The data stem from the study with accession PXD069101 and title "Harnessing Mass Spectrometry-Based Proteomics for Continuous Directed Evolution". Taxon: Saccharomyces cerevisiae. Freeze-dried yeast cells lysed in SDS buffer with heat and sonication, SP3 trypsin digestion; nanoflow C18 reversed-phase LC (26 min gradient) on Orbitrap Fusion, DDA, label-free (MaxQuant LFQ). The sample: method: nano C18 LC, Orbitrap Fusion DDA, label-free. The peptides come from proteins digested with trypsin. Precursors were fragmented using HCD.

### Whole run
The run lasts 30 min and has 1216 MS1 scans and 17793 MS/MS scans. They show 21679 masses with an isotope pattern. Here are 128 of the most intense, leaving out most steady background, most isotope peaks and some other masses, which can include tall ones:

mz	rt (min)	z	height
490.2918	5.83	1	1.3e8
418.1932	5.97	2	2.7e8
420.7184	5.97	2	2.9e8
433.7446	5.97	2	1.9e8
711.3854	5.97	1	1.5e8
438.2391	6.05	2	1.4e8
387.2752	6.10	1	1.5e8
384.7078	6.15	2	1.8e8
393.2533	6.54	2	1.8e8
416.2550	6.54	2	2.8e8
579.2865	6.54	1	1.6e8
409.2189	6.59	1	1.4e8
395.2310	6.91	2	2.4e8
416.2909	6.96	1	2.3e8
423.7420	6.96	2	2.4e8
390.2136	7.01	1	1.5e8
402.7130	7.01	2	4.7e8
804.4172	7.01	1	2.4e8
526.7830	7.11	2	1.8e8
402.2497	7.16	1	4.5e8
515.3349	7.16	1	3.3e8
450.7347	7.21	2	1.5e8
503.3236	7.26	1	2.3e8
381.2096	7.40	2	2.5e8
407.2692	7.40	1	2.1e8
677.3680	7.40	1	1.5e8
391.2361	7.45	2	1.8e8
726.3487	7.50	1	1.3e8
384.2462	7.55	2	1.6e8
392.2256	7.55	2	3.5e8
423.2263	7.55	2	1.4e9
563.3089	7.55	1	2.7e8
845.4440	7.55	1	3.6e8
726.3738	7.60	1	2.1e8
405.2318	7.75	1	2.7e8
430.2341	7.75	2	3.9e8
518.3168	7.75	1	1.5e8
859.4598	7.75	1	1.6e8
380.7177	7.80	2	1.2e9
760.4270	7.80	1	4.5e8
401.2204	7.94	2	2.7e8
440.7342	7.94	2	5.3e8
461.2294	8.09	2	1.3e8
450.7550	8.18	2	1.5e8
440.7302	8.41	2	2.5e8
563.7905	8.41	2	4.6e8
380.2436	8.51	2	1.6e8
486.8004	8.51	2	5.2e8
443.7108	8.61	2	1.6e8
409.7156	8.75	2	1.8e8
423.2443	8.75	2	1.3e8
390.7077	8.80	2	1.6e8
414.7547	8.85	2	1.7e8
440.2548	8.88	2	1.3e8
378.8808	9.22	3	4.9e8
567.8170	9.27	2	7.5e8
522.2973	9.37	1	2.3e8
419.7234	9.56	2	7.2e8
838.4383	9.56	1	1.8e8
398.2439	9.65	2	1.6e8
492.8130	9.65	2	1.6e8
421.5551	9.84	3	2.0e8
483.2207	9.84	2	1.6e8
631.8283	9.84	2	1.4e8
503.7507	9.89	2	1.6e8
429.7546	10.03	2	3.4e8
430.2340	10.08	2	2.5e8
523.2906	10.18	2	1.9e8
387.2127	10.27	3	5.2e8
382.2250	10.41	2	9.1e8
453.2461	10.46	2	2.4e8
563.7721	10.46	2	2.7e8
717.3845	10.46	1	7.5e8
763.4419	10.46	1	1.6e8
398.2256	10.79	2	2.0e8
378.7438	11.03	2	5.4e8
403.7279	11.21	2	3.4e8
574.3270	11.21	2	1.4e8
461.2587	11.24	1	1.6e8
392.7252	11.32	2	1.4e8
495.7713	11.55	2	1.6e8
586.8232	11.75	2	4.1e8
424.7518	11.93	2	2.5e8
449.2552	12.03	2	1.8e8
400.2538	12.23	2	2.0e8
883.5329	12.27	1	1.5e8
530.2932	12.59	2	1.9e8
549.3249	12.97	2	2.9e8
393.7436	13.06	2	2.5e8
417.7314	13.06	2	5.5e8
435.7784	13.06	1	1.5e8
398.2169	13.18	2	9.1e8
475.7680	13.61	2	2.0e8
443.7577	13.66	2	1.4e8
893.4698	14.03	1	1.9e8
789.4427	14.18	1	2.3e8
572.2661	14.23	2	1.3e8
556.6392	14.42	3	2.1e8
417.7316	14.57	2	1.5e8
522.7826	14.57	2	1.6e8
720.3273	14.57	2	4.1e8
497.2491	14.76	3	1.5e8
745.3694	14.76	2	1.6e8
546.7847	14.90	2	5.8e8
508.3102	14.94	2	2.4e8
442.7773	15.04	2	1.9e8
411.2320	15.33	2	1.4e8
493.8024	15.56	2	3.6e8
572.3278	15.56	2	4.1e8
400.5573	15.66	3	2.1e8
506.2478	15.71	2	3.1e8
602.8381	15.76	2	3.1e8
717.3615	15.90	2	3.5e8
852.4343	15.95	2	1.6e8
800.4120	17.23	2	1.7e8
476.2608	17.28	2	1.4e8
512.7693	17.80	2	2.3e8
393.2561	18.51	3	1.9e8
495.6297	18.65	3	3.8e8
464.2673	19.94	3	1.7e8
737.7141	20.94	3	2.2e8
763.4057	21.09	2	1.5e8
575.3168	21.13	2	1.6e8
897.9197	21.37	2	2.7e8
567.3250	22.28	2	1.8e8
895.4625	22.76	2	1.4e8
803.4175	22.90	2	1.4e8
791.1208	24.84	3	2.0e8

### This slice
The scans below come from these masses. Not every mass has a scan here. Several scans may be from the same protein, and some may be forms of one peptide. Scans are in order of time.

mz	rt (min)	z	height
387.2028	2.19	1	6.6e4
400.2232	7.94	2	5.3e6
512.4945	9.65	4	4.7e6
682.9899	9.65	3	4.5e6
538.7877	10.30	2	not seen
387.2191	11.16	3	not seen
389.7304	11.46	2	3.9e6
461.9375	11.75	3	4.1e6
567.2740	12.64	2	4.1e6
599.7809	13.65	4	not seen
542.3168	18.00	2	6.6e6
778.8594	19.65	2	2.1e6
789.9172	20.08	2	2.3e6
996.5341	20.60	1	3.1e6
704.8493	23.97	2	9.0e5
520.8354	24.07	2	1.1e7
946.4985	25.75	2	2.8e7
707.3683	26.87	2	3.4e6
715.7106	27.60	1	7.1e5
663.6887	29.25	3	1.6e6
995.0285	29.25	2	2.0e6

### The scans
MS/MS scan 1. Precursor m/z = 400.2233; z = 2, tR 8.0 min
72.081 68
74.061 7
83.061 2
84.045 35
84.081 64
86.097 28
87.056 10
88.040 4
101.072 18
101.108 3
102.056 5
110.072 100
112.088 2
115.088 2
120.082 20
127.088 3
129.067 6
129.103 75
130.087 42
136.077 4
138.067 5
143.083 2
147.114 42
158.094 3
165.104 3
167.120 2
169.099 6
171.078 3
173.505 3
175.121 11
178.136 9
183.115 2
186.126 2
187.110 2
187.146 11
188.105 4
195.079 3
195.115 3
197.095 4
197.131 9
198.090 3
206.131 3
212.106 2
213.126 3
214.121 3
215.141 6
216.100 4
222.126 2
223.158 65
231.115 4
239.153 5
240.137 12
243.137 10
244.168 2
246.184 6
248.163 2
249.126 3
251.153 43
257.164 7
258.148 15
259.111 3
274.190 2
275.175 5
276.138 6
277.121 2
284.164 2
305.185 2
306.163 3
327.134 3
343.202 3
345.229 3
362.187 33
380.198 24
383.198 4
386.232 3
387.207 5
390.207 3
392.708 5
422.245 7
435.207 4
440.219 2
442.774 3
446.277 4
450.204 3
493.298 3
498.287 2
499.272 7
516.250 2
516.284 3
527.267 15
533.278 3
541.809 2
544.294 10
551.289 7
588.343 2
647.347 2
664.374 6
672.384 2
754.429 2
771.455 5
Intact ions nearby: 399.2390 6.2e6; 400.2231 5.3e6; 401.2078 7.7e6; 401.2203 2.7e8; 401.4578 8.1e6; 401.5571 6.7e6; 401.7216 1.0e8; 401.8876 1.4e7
Rank 1: NPNDIVK - fairly confident, 90%
From: Protein transport protein SEC24 (SEC24, P40482)
Fragment annotation: 72.081 -> imm V, 84.081 -> imm K-NH3, 86.097 -> imm L/I, 87.056 -> a1+, 88.040 -> imm D, 101.108 -> imm K, 129.103 -> y1-H2O+, 130.087 -> y1-NH3+, 147.114 -> y1+, 195.079 -> b2-NH3+, 212.106 -> b2+, 246.184 -> y2+, 343.202 -> y6++, 588.343 -> y5+

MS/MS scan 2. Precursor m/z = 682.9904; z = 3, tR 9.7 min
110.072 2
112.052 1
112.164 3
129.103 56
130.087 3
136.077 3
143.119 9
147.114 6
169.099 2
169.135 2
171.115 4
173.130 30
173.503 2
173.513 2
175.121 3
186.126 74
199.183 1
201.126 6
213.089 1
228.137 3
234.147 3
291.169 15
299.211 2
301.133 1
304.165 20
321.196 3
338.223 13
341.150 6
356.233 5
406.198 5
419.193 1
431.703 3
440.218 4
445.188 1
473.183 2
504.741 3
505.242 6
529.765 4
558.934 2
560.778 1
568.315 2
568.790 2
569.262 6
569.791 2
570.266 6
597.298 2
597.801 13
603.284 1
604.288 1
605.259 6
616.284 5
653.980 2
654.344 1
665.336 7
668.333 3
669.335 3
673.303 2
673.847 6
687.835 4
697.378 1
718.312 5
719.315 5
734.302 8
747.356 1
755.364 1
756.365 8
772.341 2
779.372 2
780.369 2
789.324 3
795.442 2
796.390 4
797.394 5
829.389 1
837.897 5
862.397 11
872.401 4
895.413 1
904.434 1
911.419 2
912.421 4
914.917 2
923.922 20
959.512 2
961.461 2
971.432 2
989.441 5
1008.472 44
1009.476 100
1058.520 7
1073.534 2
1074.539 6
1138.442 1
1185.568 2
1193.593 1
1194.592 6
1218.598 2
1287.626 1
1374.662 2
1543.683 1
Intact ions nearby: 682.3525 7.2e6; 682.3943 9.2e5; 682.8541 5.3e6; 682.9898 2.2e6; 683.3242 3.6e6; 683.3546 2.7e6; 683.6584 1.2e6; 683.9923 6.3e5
Rank 1: SIGDYHSTQPVKEGEDER - confident, 99%
From: Phosphoadenosine phosphosulfate reductase (MET16, P18408)
Fragment annotation: 110.072 -> imm H, 136.077 -> imm Y, 173.130 -> a2+, 175.121 -> y1+, 201.126 -> b2+, 304.165 -> y2+, 419.193 -> y3+, 431.703 -> y7++, 473.183 -> int(GDYH), 529.765 -> y9++, 605.259 -> y5+, 616.284 -> y16+++, 653.980 -> y17+++, 673.303 -> b6+, 687.835 -> y12++, 734.302 -> y6+, 747.356 -> y13-H2O++, 756.365 -> y13++, 829.389 -> y14-NH3++, 837.897 -> y14++, 862.397 -> y7+, 872.401 -> b16++, 895.413 -> y15++, 914.917 -> y16-H2O++, 923.922 -> y16++, 961.461 -> y8+, 971.432 -> b9-H2O+, 989.441 -> b9+, 1058.520 -> y9+, 1185.568 -> b11+, 1287.626 -> y11+, 1374.662 -> y12+

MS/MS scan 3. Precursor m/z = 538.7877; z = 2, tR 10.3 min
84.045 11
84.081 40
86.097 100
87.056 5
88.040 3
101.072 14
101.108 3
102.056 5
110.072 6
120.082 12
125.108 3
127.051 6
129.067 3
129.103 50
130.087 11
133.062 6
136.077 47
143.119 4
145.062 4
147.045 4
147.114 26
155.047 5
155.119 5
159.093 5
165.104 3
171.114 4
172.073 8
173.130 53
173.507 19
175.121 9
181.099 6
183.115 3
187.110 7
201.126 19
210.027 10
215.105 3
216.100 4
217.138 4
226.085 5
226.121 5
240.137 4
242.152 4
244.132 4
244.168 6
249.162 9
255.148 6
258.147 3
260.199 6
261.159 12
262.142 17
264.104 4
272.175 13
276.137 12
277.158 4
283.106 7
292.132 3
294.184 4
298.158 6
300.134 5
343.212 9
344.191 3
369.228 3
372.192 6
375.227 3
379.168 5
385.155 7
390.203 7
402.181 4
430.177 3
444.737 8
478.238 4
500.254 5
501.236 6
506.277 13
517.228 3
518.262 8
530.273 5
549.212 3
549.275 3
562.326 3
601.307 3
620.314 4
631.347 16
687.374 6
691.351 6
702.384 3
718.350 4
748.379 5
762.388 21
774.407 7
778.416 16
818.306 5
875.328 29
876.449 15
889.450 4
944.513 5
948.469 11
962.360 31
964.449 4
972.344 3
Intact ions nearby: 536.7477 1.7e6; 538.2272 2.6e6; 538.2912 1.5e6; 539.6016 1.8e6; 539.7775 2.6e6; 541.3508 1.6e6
Rank 1: KWAAAAVCEK - fairly confident, 90%
From: Large ribosomal subunit protein eL14A (RPL14A, P36105)
Fragment annotation: 84.045 -> imm E-H2O, 84.081 -> imm K-NH3, 101.108 -> a1+, 102.056 -> imm E, 129.103 -> y1-H2O+, 130.087 -> y1-NH3+, 147.114 -> y1+, 159.093 -> imm W, 258.147 -> y2-H2O+, 298.158 -> b2-NH3+, 379.168 -> y3+, 478.238 -> y4+, 530.273 -> prec-NH3++, 549.275 -> y5+, 620.314 -> y6+, 691.351 -> y7+, 762.388 -> y8+, 948.469 -> y9+

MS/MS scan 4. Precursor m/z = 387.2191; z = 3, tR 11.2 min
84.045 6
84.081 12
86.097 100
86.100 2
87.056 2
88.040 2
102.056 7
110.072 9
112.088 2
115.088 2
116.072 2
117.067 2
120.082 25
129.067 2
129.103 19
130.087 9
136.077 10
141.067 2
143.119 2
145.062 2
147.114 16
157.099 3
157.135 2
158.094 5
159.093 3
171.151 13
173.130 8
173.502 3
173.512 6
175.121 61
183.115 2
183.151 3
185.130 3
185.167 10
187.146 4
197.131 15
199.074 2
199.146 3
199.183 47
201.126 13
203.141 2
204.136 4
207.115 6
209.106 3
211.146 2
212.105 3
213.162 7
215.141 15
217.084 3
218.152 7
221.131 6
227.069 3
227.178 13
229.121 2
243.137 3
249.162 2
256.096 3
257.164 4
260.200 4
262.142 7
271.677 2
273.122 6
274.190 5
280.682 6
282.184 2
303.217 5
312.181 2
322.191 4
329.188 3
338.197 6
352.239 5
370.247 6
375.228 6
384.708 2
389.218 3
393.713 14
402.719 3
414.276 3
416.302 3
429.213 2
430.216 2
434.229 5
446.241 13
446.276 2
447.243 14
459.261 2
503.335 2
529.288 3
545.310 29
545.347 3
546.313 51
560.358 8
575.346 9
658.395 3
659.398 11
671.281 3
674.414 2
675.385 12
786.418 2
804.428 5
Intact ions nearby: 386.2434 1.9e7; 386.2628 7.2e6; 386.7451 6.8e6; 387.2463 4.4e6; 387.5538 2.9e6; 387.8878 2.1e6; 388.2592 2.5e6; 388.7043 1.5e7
Rank 1: ELLEDGSIKR - confident, 99%
From: D-arabinose dehydrogenase [NAD(P)+] heavy chain (ARA1, P38115)
Fragment annotation: 84.045 -> imm E-H2O, 84.081 -> imm K-NH3, 86.097 -> imm L/I, 88.040 -> imm D, 102.056 -> a1+, 112.088 -> imm R-NH3, 158.094 -> y1-NH3+, 175.121 -> y1+, 215.141 -> a2+, 243.137 -> b2+, 271.677 -> y5-H2O++, 280.682 -> y5++, 303.217 -> y2+, 329.188 -> y6-H2O++, 338.197 -> y6++, 393.713 -> y7-H2O++, 402.719 -> y7++, 416.302 -> y3+, 459.261 -> y8++, 503.335 -> y4+, 560.358 -> y5+, 675.385 -> y6+, 786.418 -> y7-H2O+, 804.428 -> y7+

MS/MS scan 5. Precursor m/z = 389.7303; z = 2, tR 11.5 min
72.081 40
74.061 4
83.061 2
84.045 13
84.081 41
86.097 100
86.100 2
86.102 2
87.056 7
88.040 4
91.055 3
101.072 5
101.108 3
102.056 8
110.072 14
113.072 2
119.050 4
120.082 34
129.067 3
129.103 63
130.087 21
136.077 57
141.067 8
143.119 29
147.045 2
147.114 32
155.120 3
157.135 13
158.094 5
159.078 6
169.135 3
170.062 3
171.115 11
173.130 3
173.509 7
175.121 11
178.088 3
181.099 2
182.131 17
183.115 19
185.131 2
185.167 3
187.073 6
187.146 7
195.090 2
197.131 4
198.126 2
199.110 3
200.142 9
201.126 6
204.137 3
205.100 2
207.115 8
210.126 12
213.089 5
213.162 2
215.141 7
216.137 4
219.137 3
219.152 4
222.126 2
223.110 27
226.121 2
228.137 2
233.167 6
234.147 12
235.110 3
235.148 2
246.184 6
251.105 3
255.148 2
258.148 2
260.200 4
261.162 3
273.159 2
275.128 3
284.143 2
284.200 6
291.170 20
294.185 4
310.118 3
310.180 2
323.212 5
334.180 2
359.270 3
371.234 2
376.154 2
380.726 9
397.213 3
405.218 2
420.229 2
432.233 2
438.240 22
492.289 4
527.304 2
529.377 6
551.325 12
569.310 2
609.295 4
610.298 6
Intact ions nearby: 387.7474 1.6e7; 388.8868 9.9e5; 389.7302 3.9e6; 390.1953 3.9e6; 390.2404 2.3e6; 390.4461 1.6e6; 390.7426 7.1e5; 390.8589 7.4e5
Rank 1: QVLFGSK - confident, 99%
From: Uncharacterized protein YBR053C (YBR053C, P38235)
Fragment annotation: 72.081 -> imm V, 84.045 -> imm Q-NH3, 84.081 -> imm K-NH3, 86.097 -> imm L/I, 101.072 -> a1+, 101.108 -> imm K, 120.082 -> imm F, 129.103 -> y1-H2O+, 130.087 -> y1-NH3+, 147.114 -> y1+, 200.142 -> a2+, 210.126 -> b2-H2O+, 216.137 -> y2-H2O+, 228.137 -> b2+, 234.147 -> y2+, 273.159 -> y3-H2O+, 291.170 -> y3+, 323.212 -> b3-H2O+, 380.726 -> prec-H2O++, 405.218 -> int(LFGS), 420.229 -> y4-H2O+, 438.240 -> y4+, 527.304 -> b5-H2O+, 551.325 -> y5+

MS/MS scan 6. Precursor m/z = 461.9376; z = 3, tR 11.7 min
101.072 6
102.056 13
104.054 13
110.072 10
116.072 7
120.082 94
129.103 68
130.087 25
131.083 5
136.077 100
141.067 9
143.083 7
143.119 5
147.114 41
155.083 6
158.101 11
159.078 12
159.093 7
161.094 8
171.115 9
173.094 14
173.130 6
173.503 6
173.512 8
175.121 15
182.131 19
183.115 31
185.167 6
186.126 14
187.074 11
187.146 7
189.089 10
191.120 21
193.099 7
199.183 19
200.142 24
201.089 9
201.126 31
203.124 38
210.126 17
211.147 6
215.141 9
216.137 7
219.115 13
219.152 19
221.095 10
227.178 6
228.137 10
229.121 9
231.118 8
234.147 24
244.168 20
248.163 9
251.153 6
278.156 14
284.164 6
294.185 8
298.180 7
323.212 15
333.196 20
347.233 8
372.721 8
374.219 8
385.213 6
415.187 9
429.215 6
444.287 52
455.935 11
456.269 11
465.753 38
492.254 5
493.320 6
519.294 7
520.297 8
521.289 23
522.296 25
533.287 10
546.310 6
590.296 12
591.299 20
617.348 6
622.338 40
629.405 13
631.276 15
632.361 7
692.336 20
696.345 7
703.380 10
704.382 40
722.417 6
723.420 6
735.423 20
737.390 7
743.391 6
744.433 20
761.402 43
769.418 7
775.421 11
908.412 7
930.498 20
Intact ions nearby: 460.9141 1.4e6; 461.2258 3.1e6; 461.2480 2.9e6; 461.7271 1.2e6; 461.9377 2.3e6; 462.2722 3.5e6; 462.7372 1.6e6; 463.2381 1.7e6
Rank 1: QVILGEDGKPLSK - confident, 99%
From: Aspartate--tRNA ligase, cytoplasmic (DPS1, P04802)
Fragment annotation: 101.072 -> a1+, 102.056 -> imm E, 129.103 -> y1-H2O+, 130.087 -> y1-NH3+, 147.114 -> y1+, 200.142 -> a2+, 210.126 -> b2-H2O+, 216.137 -> y2-H2O+, 228.137 -> b2+, 234.147 -> y2+, 298.180 -> int(PLS), 323.212 -> b3-H2O+, 347.233 -> y3+, 372.721 -> y7++, 415.187 -> int(LGED), 444.287 -> y4+, 455.935 -> prec-H2O+++, 456.269 -> prec-H2O+++ isotope, 465.753 -> y9++, 493.320 -> b5-H2O+, 519.294 -> b10++, 522.296 -> y10++, 629.405 -> y6+, 737.390 -> b7-H2O+, 744.433 -> y7+, 930.498 -> y9+

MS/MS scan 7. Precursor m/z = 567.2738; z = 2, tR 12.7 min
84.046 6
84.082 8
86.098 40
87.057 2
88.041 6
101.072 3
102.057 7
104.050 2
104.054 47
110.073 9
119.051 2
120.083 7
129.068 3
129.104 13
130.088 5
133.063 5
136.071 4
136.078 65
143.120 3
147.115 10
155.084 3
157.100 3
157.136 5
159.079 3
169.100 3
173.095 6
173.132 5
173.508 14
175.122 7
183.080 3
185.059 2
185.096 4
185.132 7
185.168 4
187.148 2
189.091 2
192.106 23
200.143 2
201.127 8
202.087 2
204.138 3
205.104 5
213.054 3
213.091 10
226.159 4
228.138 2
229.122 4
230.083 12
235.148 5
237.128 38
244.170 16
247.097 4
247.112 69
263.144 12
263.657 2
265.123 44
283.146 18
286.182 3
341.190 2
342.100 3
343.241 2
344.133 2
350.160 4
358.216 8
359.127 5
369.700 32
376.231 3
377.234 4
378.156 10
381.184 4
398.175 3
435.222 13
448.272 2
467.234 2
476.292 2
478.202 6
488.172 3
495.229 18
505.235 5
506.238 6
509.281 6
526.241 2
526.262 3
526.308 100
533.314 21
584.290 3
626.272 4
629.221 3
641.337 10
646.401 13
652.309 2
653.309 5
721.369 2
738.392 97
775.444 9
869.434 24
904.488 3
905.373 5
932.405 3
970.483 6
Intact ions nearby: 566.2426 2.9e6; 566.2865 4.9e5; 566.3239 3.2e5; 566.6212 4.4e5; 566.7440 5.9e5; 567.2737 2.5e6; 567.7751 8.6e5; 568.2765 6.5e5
Rank 1: YTMPDPANPK - confident, 99%
From: Aspartate--tRNA ligase, cytoplasmic (DPS1, P04802)
Fragment annotation: 84.082 -> imm K-NH3, 87.057 -> imm N, 88.041 -> imm D, 104.054 -> imm M, 129.104 -> y1-H2O+, 130.088 -> y1-NH3+, 136.078 -> imm Y, 147.115 -> y1+, 169.100 -> int(PA), 185.096 -> int(PD-CO), 213.091 -> int(PD), 226.159 -> y2-H2O+, 237.128 -> a2+, 244.170 -> y2+, 247.112 -> b2-H2O+, 263.657 -> y5++, 265.123 -> b2+, 283.146 -> int(PAN), 341.190 -> y3-NH3+, 344.133 -> int(MPD), 358.216 -> y3+, 369.700 -> y7++, 378.156 -> b3-H2O+, 381.184 -> int(PDPA), 398.175 -> int(DPAN), 435.222 -> y8++, 495.229 -> int(PDPAN), 509.281 -> y5-NH3+, 526.308 -> y5+, 641.337 -> y6+, 721.369 -> y7-NH3+, 738.392 -> y7+, 869.434 -> y8+, 970.483 -> y9+

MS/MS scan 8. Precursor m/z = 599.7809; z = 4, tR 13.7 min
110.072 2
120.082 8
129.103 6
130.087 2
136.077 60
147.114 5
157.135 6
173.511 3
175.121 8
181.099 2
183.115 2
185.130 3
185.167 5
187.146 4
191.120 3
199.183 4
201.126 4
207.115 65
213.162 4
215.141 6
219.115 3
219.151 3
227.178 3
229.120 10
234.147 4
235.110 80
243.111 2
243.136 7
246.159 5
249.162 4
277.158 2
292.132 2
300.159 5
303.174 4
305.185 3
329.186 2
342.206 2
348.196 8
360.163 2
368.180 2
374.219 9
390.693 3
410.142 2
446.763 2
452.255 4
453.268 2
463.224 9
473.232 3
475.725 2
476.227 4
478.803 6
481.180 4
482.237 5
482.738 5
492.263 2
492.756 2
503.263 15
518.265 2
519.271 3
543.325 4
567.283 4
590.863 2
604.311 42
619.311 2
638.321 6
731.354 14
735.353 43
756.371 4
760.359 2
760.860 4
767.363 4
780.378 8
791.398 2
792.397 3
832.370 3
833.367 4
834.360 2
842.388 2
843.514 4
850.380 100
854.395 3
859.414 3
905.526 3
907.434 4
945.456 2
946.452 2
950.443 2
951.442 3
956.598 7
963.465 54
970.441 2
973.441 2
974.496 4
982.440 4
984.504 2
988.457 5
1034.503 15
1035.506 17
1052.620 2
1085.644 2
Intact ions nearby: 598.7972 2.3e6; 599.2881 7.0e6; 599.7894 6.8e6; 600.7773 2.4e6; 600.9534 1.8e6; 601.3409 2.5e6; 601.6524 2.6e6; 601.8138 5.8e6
Rank 1: NQTIHVYKPDGC[+57.0215]ESEADFASK - fairly confident, 90%
From: Phosphoadenosine phosphosulfate reductase (MET16, P18408)
Fragment annotation: 110.072 -> imm H, 120.082 -> imm F, 129.103 -> y1-H2O+, 130.087 -> y1-NH3+, 136.077 -> imm Y, 147.114 -> y1+, 234.147 -> y2+, 243.111 -> b2+, 305.185 -> y3+, 452.255 -> y4+, 567.283 -> y5+, 638.321 -> y6+, 767.363 -> y7+, 854.395 -> y8+, 970.441 -> y17++

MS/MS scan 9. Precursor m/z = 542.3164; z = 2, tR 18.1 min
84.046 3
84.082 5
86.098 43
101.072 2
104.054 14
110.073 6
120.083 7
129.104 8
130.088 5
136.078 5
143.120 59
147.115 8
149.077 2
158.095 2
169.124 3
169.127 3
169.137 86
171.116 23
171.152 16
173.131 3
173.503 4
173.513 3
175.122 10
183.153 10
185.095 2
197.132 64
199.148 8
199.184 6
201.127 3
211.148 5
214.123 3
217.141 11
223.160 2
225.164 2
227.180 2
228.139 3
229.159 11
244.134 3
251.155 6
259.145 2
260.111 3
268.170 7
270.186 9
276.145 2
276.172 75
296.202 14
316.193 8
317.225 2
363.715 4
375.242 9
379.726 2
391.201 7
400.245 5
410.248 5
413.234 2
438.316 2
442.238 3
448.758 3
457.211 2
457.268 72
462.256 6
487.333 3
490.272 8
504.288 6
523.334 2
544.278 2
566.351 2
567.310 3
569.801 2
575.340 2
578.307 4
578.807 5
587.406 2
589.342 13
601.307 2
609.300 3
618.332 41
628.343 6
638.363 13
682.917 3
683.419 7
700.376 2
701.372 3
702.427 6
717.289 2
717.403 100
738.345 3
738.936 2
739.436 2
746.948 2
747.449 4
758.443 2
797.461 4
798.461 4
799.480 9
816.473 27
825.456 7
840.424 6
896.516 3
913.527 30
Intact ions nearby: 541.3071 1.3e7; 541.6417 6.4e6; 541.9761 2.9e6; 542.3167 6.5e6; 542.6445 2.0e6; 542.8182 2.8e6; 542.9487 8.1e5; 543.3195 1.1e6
Rank 1: GLPVVNLDTR - confident, 99%
From: Aspartate--tRNA ligase, cytoplasmic (DPS1, P04802)
Fragment annotation: 86.098 -> imm L/I, 143.120 -> a2+, 158.095 -> y1-NH3+, 169.137 -> int(PV-CO), 171.116 -> b2+, 171.152 -> int(VV-CO), 175.122 -> y1+, 183.153 -> int(LP-CO), 197.132 -> int(PV), 199.148 -> int(VV), 211.148 -> int(LP), 214.123 -> int(VN), 228.139 -> int(NL), 259.145 -> y2-NH3+, 268.170 -> b3+, 276.172 -> y2+, 296.202 -> int(PVV), 391.201 -> y3+, 410.248 -> int(PVVN), 442.238 -> int(VNLD), 448.758 -> y8-NH3++, 457.268 -> y8++, 504.288 -> y4+, 523.334 -> int(PVVNL), 601.307 -> y5-NH3+, 618.332 -> y5+, 638.363 -> int(PVVNLD), 700.376 -> y6-NH3+, 717.403 -> y6+, 798.461 -> y7-H2O+, 816.473 -> y7+, 913.527 -> y8+

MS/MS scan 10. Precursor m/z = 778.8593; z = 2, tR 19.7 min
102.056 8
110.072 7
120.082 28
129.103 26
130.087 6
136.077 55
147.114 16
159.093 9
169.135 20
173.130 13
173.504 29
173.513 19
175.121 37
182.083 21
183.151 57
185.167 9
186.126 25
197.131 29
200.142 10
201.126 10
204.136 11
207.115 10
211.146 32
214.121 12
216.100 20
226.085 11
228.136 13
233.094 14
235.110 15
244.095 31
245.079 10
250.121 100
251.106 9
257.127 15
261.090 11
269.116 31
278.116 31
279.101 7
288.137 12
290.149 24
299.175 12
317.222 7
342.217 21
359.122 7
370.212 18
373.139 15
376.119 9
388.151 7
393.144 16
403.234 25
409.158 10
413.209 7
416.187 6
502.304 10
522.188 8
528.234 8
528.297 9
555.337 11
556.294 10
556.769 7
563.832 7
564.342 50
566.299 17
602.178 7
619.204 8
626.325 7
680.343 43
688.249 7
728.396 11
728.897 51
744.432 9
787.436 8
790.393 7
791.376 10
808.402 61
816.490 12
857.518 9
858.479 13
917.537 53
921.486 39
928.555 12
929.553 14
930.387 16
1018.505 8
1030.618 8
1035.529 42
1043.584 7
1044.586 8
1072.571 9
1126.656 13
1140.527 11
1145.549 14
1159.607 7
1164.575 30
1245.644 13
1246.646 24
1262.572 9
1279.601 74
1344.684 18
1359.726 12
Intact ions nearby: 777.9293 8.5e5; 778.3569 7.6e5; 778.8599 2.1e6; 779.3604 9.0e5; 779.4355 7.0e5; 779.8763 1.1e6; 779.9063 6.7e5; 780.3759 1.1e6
Rank 1: NYDENLQNYLDR - confident, 99%
From: High affinity cysteine transporter (YCT1, Q12235)
Fragment annotation: 102.056 -> imm E, 136.077 -> imm Y, 175.121 -> y1+, 250.121 -> a2+, 261.090 -> b2-NH3+, 278.116 -> b2+, 290.149 -> y2+, 359.122 -> int(DEN), 376.119 -> b3-NH3+, 393.144 -> b3+, 403.234 -> y3+, 522.188 -> b4+, 566.299 -> y4+, 619.204 -> b5-NH3+, 680.343 -> y5+, 790.393 -> y6-H2O+, 791.376 -> y6-NH3+, 808.402 -> y6+, 921.486 -> y7+, 1018.505 -> y8-NH3+, 1035.529 -> y8+, 1164.575 -> y9+, 1262.572 -> y10-NH3+, 1279.601 -> y10+

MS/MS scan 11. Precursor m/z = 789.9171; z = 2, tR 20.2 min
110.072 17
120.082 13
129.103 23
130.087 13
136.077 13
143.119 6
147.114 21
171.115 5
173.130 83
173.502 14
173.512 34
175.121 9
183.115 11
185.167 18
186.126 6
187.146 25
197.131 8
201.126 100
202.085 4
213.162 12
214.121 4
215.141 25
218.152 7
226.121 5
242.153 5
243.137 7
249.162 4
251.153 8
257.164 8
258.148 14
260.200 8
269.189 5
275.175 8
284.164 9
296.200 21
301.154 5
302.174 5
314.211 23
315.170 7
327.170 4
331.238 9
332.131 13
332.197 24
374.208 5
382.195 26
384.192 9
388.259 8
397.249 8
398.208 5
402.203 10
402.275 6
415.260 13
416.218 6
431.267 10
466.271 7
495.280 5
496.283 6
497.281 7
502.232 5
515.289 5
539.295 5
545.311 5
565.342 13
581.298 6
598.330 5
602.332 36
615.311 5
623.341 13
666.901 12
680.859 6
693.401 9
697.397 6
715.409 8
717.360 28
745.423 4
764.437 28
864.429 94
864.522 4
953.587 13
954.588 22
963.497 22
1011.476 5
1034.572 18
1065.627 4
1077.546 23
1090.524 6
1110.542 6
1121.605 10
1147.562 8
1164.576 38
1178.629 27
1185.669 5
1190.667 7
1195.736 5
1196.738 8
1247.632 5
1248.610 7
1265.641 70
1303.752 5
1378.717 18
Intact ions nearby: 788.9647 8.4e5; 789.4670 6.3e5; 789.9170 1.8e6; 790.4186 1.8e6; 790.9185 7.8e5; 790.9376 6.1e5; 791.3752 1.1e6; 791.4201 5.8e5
Rank 1: SILTSNVFDGNVNAK - confident, 99%
From: Clathrin heavy chain (CHC1, P22137)
Fragment annotation: 120.082 -> imm F, 129.103 -> y1-H2O+, 130.087 -> y1-NH3+, 147.114 -> y1+, 173.130 -> a2+, 183.115 -> b2-H2O+, 186.126 -> int(NV-CO), 187.146 -> int(LT-CO), 197.131 -> int(LT-H2O), 201.126 -> b2+, 202.085 -> int(SN), 214.121 -> int(NV), 215.141 -> int(LT), 218.152 -> y2+, 284.164 -> int(LTS-H2O), 296.200 -> b3-H2O+, 301.154 -> int(SNV), 302.174 -> int(LTS), 314.211 -> b3+, 315.170 -> y3-NH3+, 332.197 -> y3+, 397.249 -> b4-H2O+, 402.203 -> int(TSNV), 415.260 -> b4+, 416.218 -> int(LTSN), 431.267 -> y4+, 545.311 -> y5+, 598.330 -> b6-H2O+, 602.332 -> y6+, 680.859 -> y13-H2O++, 697.397 -> b7-H2O+, 715.409 -> b7+, 717.360 -> y7+, 864.429 -> y8+, 963.497 -> y9+, 1077.546 -> y10+, 1164.576 -> y11+, 1247.632 -> b12+, 1248.610 -> y12-NH3+, 1378.717 -> y13+

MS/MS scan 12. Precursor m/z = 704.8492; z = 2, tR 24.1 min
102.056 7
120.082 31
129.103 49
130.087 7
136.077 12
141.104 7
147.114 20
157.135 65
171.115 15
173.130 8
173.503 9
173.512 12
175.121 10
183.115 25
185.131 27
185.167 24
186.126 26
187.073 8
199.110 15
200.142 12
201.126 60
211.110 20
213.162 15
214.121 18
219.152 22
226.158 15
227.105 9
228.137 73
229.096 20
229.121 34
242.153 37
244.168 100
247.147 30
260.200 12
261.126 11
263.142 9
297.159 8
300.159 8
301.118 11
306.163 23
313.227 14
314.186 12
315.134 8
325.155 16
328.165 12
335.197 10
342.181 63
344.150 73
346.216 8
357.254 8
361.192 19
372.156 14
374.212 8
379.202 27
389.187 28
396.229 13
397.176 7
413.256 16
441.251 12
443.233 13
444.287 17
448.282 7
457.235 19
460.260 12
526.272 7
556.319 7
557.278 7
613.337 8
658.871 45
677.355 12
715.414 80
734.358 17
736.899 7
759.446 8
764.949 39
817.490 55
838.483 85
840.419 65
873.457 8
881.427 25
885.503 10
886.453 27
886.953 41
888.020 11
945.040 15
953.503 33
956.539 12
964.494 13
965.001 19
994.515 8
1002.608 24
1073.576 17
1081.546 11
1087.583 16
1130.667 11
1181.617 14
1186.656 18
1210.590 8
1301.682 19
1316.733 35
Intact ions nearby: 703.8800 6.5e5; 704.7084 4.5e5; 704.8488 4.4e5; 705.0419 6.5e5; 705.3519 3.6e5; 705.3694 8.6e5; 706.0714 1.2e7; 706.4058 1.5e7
Rank 1: TPESLFALEDMR - fairly confident, 90%
From: Myosin-3 (MYO3, P36006)
Fragment annotation: 102.056 -> imm E, 120.082 -> imm F, 171.115 -> a2+, 175.121 -> y1+, 199.110 -> b2+, 300.159 -> a3+, 306.163 -> y2+, 397.176 -> b4-H2O+, 734.358 -> y6+, 881.427 -> y7+, 994.515 -> y8+, 1081.546 -> y9+, 1210.590 -> y10+

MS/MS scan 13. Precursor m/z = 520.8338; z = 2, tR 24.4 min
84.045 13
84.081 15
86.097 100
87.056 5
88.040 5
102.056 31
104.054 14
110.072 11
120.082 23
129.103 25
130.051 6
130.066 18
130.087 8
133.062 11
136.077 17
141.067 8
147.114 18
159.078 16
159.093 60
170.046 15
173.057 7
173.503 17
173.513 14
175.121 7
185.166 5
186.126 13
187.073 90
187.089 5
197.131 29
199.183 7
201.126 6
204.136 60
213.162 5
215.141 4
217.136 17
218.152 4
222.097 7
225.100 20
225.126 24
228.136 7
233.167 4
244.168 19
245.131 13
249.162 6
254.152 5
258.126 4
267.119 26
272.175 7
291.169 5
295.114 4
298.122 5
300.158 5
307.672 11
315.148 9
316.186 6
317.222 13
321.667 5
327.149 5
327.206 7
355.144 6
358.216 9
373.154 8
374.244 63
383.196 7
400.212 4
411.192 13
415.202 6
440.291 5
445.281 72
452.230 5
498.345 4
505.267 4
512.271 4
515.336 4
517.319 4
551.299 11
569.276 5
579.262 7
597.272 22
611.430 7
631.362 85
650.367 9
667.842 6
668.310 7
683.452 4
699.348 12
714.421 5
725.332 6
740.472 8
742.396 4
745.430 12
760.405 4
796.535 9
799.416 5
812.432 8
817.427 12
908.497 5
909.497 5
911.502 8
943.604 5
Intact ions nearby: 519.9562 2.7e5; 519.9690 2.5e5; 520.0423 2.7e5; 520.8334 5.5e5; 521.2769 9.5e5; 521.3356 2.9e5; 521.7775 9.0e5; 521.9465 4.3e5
Rank 1: PFLINVLPK - tentative, 55%
From: Clathrin heavy chain (CHC1, P22137), if the peptide is right
Fragment annotation: 84.081 -> imm K-NH3, 86.097 -> imm L/I, 87.056 -> imm N, 120.082 -> imm F, 129.103 -> y1-H2O+, 130.087 -> y1-NH3+, 147.114 -> y1+, 217.136 -> a2+, 244.168 -> y2+, 245.131 -> b2+, 358.216 -> b3+, 683.452 -> y6+, 796.535 -> y7+, 943.604 -> y8+

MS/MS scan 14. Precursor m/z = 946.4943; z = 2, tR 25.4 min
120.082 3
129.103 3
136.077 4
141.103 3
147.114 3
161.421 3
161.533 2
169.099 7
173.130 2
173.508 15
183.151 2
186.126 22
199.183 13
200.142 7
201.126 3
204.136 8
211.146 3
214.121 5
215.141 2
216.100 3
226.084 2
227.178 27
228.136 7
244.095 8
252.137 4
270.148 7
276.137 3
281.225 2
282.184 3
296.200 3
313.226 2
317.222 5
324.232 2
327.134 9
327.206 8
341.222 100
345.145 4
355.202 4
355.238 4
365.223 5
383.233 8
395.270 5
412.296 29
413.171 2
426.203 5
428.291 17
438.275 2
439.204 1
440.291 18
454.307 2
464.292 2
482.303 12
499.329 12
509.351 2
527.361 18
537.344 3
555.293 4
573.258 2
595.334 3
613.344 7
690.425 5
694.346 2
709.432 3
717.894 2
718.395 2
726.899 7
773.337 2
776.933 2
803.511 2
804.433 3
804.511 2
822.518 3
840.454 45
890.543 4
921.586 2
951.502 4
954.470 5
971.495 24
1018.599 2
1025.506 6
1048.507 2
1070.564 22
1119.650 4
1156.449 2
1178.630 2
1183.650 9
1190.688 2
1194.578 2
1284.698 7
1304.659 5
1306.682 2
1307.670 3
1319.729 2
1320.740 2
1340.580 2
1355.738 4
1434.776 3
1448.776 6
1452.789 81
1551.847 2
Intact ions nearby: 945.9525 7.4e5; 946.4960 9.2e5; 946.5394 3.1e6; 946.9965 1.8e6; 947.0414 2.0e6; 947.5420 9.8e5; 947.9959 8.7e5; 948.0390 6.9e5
Rank 1: NETVEEATQSLYPLIGK - fairly confident, 90%
From: Ketol-acid reductoisomerase, mitochondrial (ILV5, P06168)
Fragment annotation: 129.103 -> y1-H2O+, 136.077 -> imm Y, 147.114 -> y1+, 186.126 -> y2-H2O+, 204.136 -> y2+, 216.100 -> a2+, 226.084 -> b2-H2O+, 244.095 -> b2+, 317.222 -> y3+, 327.134 -> b3-H2O+, 345.145 -> b3+, 412.296 -> y4-H2O+, 426.203 -> b4-H2O+, 527.361 -> y5+, 573.258 -> b5+, 690.425 -> y6+, 773.337 -> b7+, 803.511 -> y7+, 890.543 -> y8+, 1018.599 -> y9+, 1119.650 -> y10+, 1190.688 -> y11+, 1319.729 -> y12+, 1320.740 -> y12+ isotope, 1448.776 -> y13+

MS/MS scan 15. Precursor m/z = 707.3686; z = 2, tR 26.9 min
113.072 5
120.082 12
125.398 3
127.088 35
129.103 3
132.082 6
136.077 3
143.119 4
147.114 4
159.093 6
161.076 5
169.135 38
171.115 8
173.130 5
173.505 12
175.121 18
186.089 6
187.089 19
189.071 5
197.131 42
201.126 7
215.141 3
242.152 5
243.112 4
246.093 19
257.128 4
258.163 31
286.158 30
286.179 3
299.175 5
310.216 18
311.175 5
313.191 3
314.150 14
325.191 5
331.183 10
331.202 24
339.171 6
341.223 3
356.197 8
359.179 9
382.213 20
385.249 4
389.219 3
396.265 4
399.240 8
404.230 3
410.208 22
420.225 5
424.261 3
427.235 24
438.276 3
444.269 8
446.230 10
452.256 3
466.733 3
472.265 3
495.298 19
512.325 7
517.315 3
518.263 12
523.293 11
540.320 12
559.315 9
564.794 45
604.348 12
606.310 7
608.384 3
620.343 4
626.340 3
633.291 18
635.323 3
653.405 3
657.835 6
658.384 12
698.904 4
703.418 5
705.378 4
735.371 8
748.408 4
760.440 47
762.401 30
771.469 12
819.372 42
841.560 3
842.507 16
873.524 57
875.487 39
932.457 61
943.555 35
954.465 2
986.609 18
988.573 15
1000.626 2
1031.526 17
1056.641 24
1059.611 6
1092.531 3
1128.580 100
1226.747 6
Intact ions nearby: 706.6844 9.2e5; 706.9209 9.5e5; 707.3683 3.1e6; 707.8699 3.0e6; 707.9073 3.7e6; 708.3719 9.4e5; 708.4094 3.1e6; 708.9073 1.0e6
Rank 1: VWPVLWDEVDR - confident, 99%
From: D-arabinose dehydrogenase [NAD(P)+] heavy chain (ARA1, P38115)
Fragment annotation: 159.093 -> imm W, 175.121 -> y1+, 258.163 -> a2+, 286.158 -> b2+, 310.216 -> int(PVL), 389.219 -> y3+, 399.240 -> int(VLW), 466.733 -> y7++, 518.263 -> y4+, 564.794 -> y9++, 633.291 -> y5+, 657.835 -> y10++, 819.372 -> y6+, 932.457 -> y7+, 1031.526 -> y8+, 1128.580 -> y9+

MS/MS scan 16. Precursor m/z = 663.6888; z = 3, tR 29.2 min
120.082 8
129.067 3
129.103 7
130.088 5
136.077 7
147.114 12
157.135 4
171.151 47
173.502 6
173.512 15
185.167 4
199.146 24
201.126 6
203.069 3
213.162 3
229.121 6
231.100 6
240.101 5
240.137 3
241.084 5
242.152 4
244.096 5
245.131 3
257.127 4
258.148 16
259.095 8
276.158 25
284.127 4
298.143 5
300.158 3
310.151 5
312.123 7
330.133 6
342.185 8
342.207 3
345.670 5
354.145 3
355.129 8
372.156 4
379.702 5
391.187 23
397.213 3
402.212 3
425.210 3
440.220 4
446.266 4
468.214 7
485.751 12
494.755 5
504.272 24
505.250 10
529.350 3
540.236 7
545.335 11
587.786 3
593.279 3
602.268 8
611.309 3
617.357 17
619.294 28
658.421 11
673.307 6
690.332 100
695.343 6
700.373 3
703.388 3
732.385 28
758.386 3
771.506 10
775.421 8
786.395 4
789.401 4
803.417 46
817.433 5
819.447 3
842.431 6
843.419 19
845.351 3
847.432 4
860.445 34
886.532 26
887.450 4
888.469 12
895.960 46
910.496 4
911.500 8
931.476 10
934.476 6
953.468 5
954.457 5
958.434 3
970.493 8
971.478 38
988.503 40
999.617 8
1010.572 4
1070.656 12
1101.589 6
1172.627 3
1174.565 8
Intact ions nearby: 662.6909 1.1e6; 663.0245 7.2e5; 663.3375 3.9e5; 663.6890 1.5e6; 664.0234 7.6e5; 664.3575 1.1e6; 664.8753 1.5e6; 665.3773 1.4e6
Rank 1: VVPPFYNAIQQDLLDEK - confident, 99%
From: Saccharopepsin (PEP4, P07267)
Fragment annotation: 120.082 -> imm F, 129.103 -> y1-H2O+, 130.088 -> y1-NH3+, 136.077 -> imm Y, 147.114 -> y1+, 171.151 -> a2+, 199.146 -> b2+, 201.126 -> int(DL-CO), 229.121 -> int(DL), 242.152 -> int(IQ), 244.096 -> int(QD), 245.131 -> int(PF), 257.127 -> int(QQ), 258.148 -> y2-H2O+, 276.158 -> y2+, 342.185 -> int(PPF), 342.207 -> int(DLL), 372.156 -> int(QQD), 391.187 -> y3+, 485.751 -> y8-H2O++, 494.755 -> y8++, 504.272 -> y4+, 505.250 -> int(PPFY), 593.279 -> int(PFYNA), 617.357 -> y5+, 619.294 -> int(PPFYN), 690.332 -> int(PPFYNA), 703.388 -> b6+, 732.385 -> y6+, 817.433 -> b7+, 842.431 -> y7-H2O+, 843.419 -> y7-NH3+, 847.432 -> y14++, 860.445 -> y7+, 887.450 -> y15-NH3++, 888.469 -> b8+, 895.960 -> y15++, 970.493 -> y8-H2O+, 971.478 -> y8-NH3+, 988.503 -> y8+, 1101.589 -> y9+, 1172.627 -> y10+

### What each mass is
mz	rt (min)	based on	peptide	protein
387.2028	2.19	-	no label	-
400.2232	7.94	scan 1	NPNDIVK	SEC24
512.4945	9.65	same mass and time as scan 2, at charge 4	SIGDYHSTQPVKEGEDER	MET16
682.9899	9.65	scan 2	SIGDYHSTQPVKEGEDER	MET16
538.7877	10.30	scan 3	KWAAAAVCEK	RPL14A
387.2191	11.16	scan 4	ELLEDGSIKR	ARA1
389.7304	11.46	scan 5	QVLFGSK	YBR053C
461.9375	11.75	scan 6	QVILGEDGKPLSK	DPS1
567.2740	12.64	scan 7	YTMPDPANPK	DPS1
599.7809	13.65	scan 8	NQTIHVYKPDGC[+57.0215]ESEADFASK	MET16
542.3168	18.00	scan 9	GLPVVNLDTR	DPS1
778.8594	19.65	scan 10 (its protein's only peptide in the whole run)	NYDENLQNYLDR	YCT1 (rests on one peptide)
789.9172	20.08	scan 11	SILTSNVFDGNVNAK	CHC1
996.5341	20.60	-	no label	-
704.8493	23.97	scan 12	TPESLFALEDMR	MYO3
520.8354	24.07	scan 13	PFLINVLPK (uncertain)	CHC1, if the peptide is right
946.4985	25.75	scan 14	NETVEEATQSLYPLIGK	ILV5
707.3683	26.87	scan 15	VWPVLWDEVDR	ARA1
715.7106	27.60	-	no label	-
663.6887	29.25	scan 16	VVPPFYNAIQQDLLDEK	PEP4
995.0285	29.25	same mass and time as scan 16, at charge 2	VVPPFYNAIQQDLLDEK	PEP4

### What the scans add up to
- Scans 2 and 8: 2 peptides of Phosphoadenosine phosphosulfate reductase (MET16, P18408). These scans cover residues 101-121 and 216-233 of its 261 residues.
- Scans 4 and 15: 2 peptides of D-arabinose dehydrogenase [NAD(P)+] heavy chain (ARA1, P38115). These scans cover residues 83-92 and 101-111 of its 344 residues.
- Scans 6, 7 and 9: 3 peptides of Aspartate--tRNA ligase, cytoplasmic (DPS1, P04802). These scans cover residues 19-31, 222-231 and 456-465 of its 557 residues.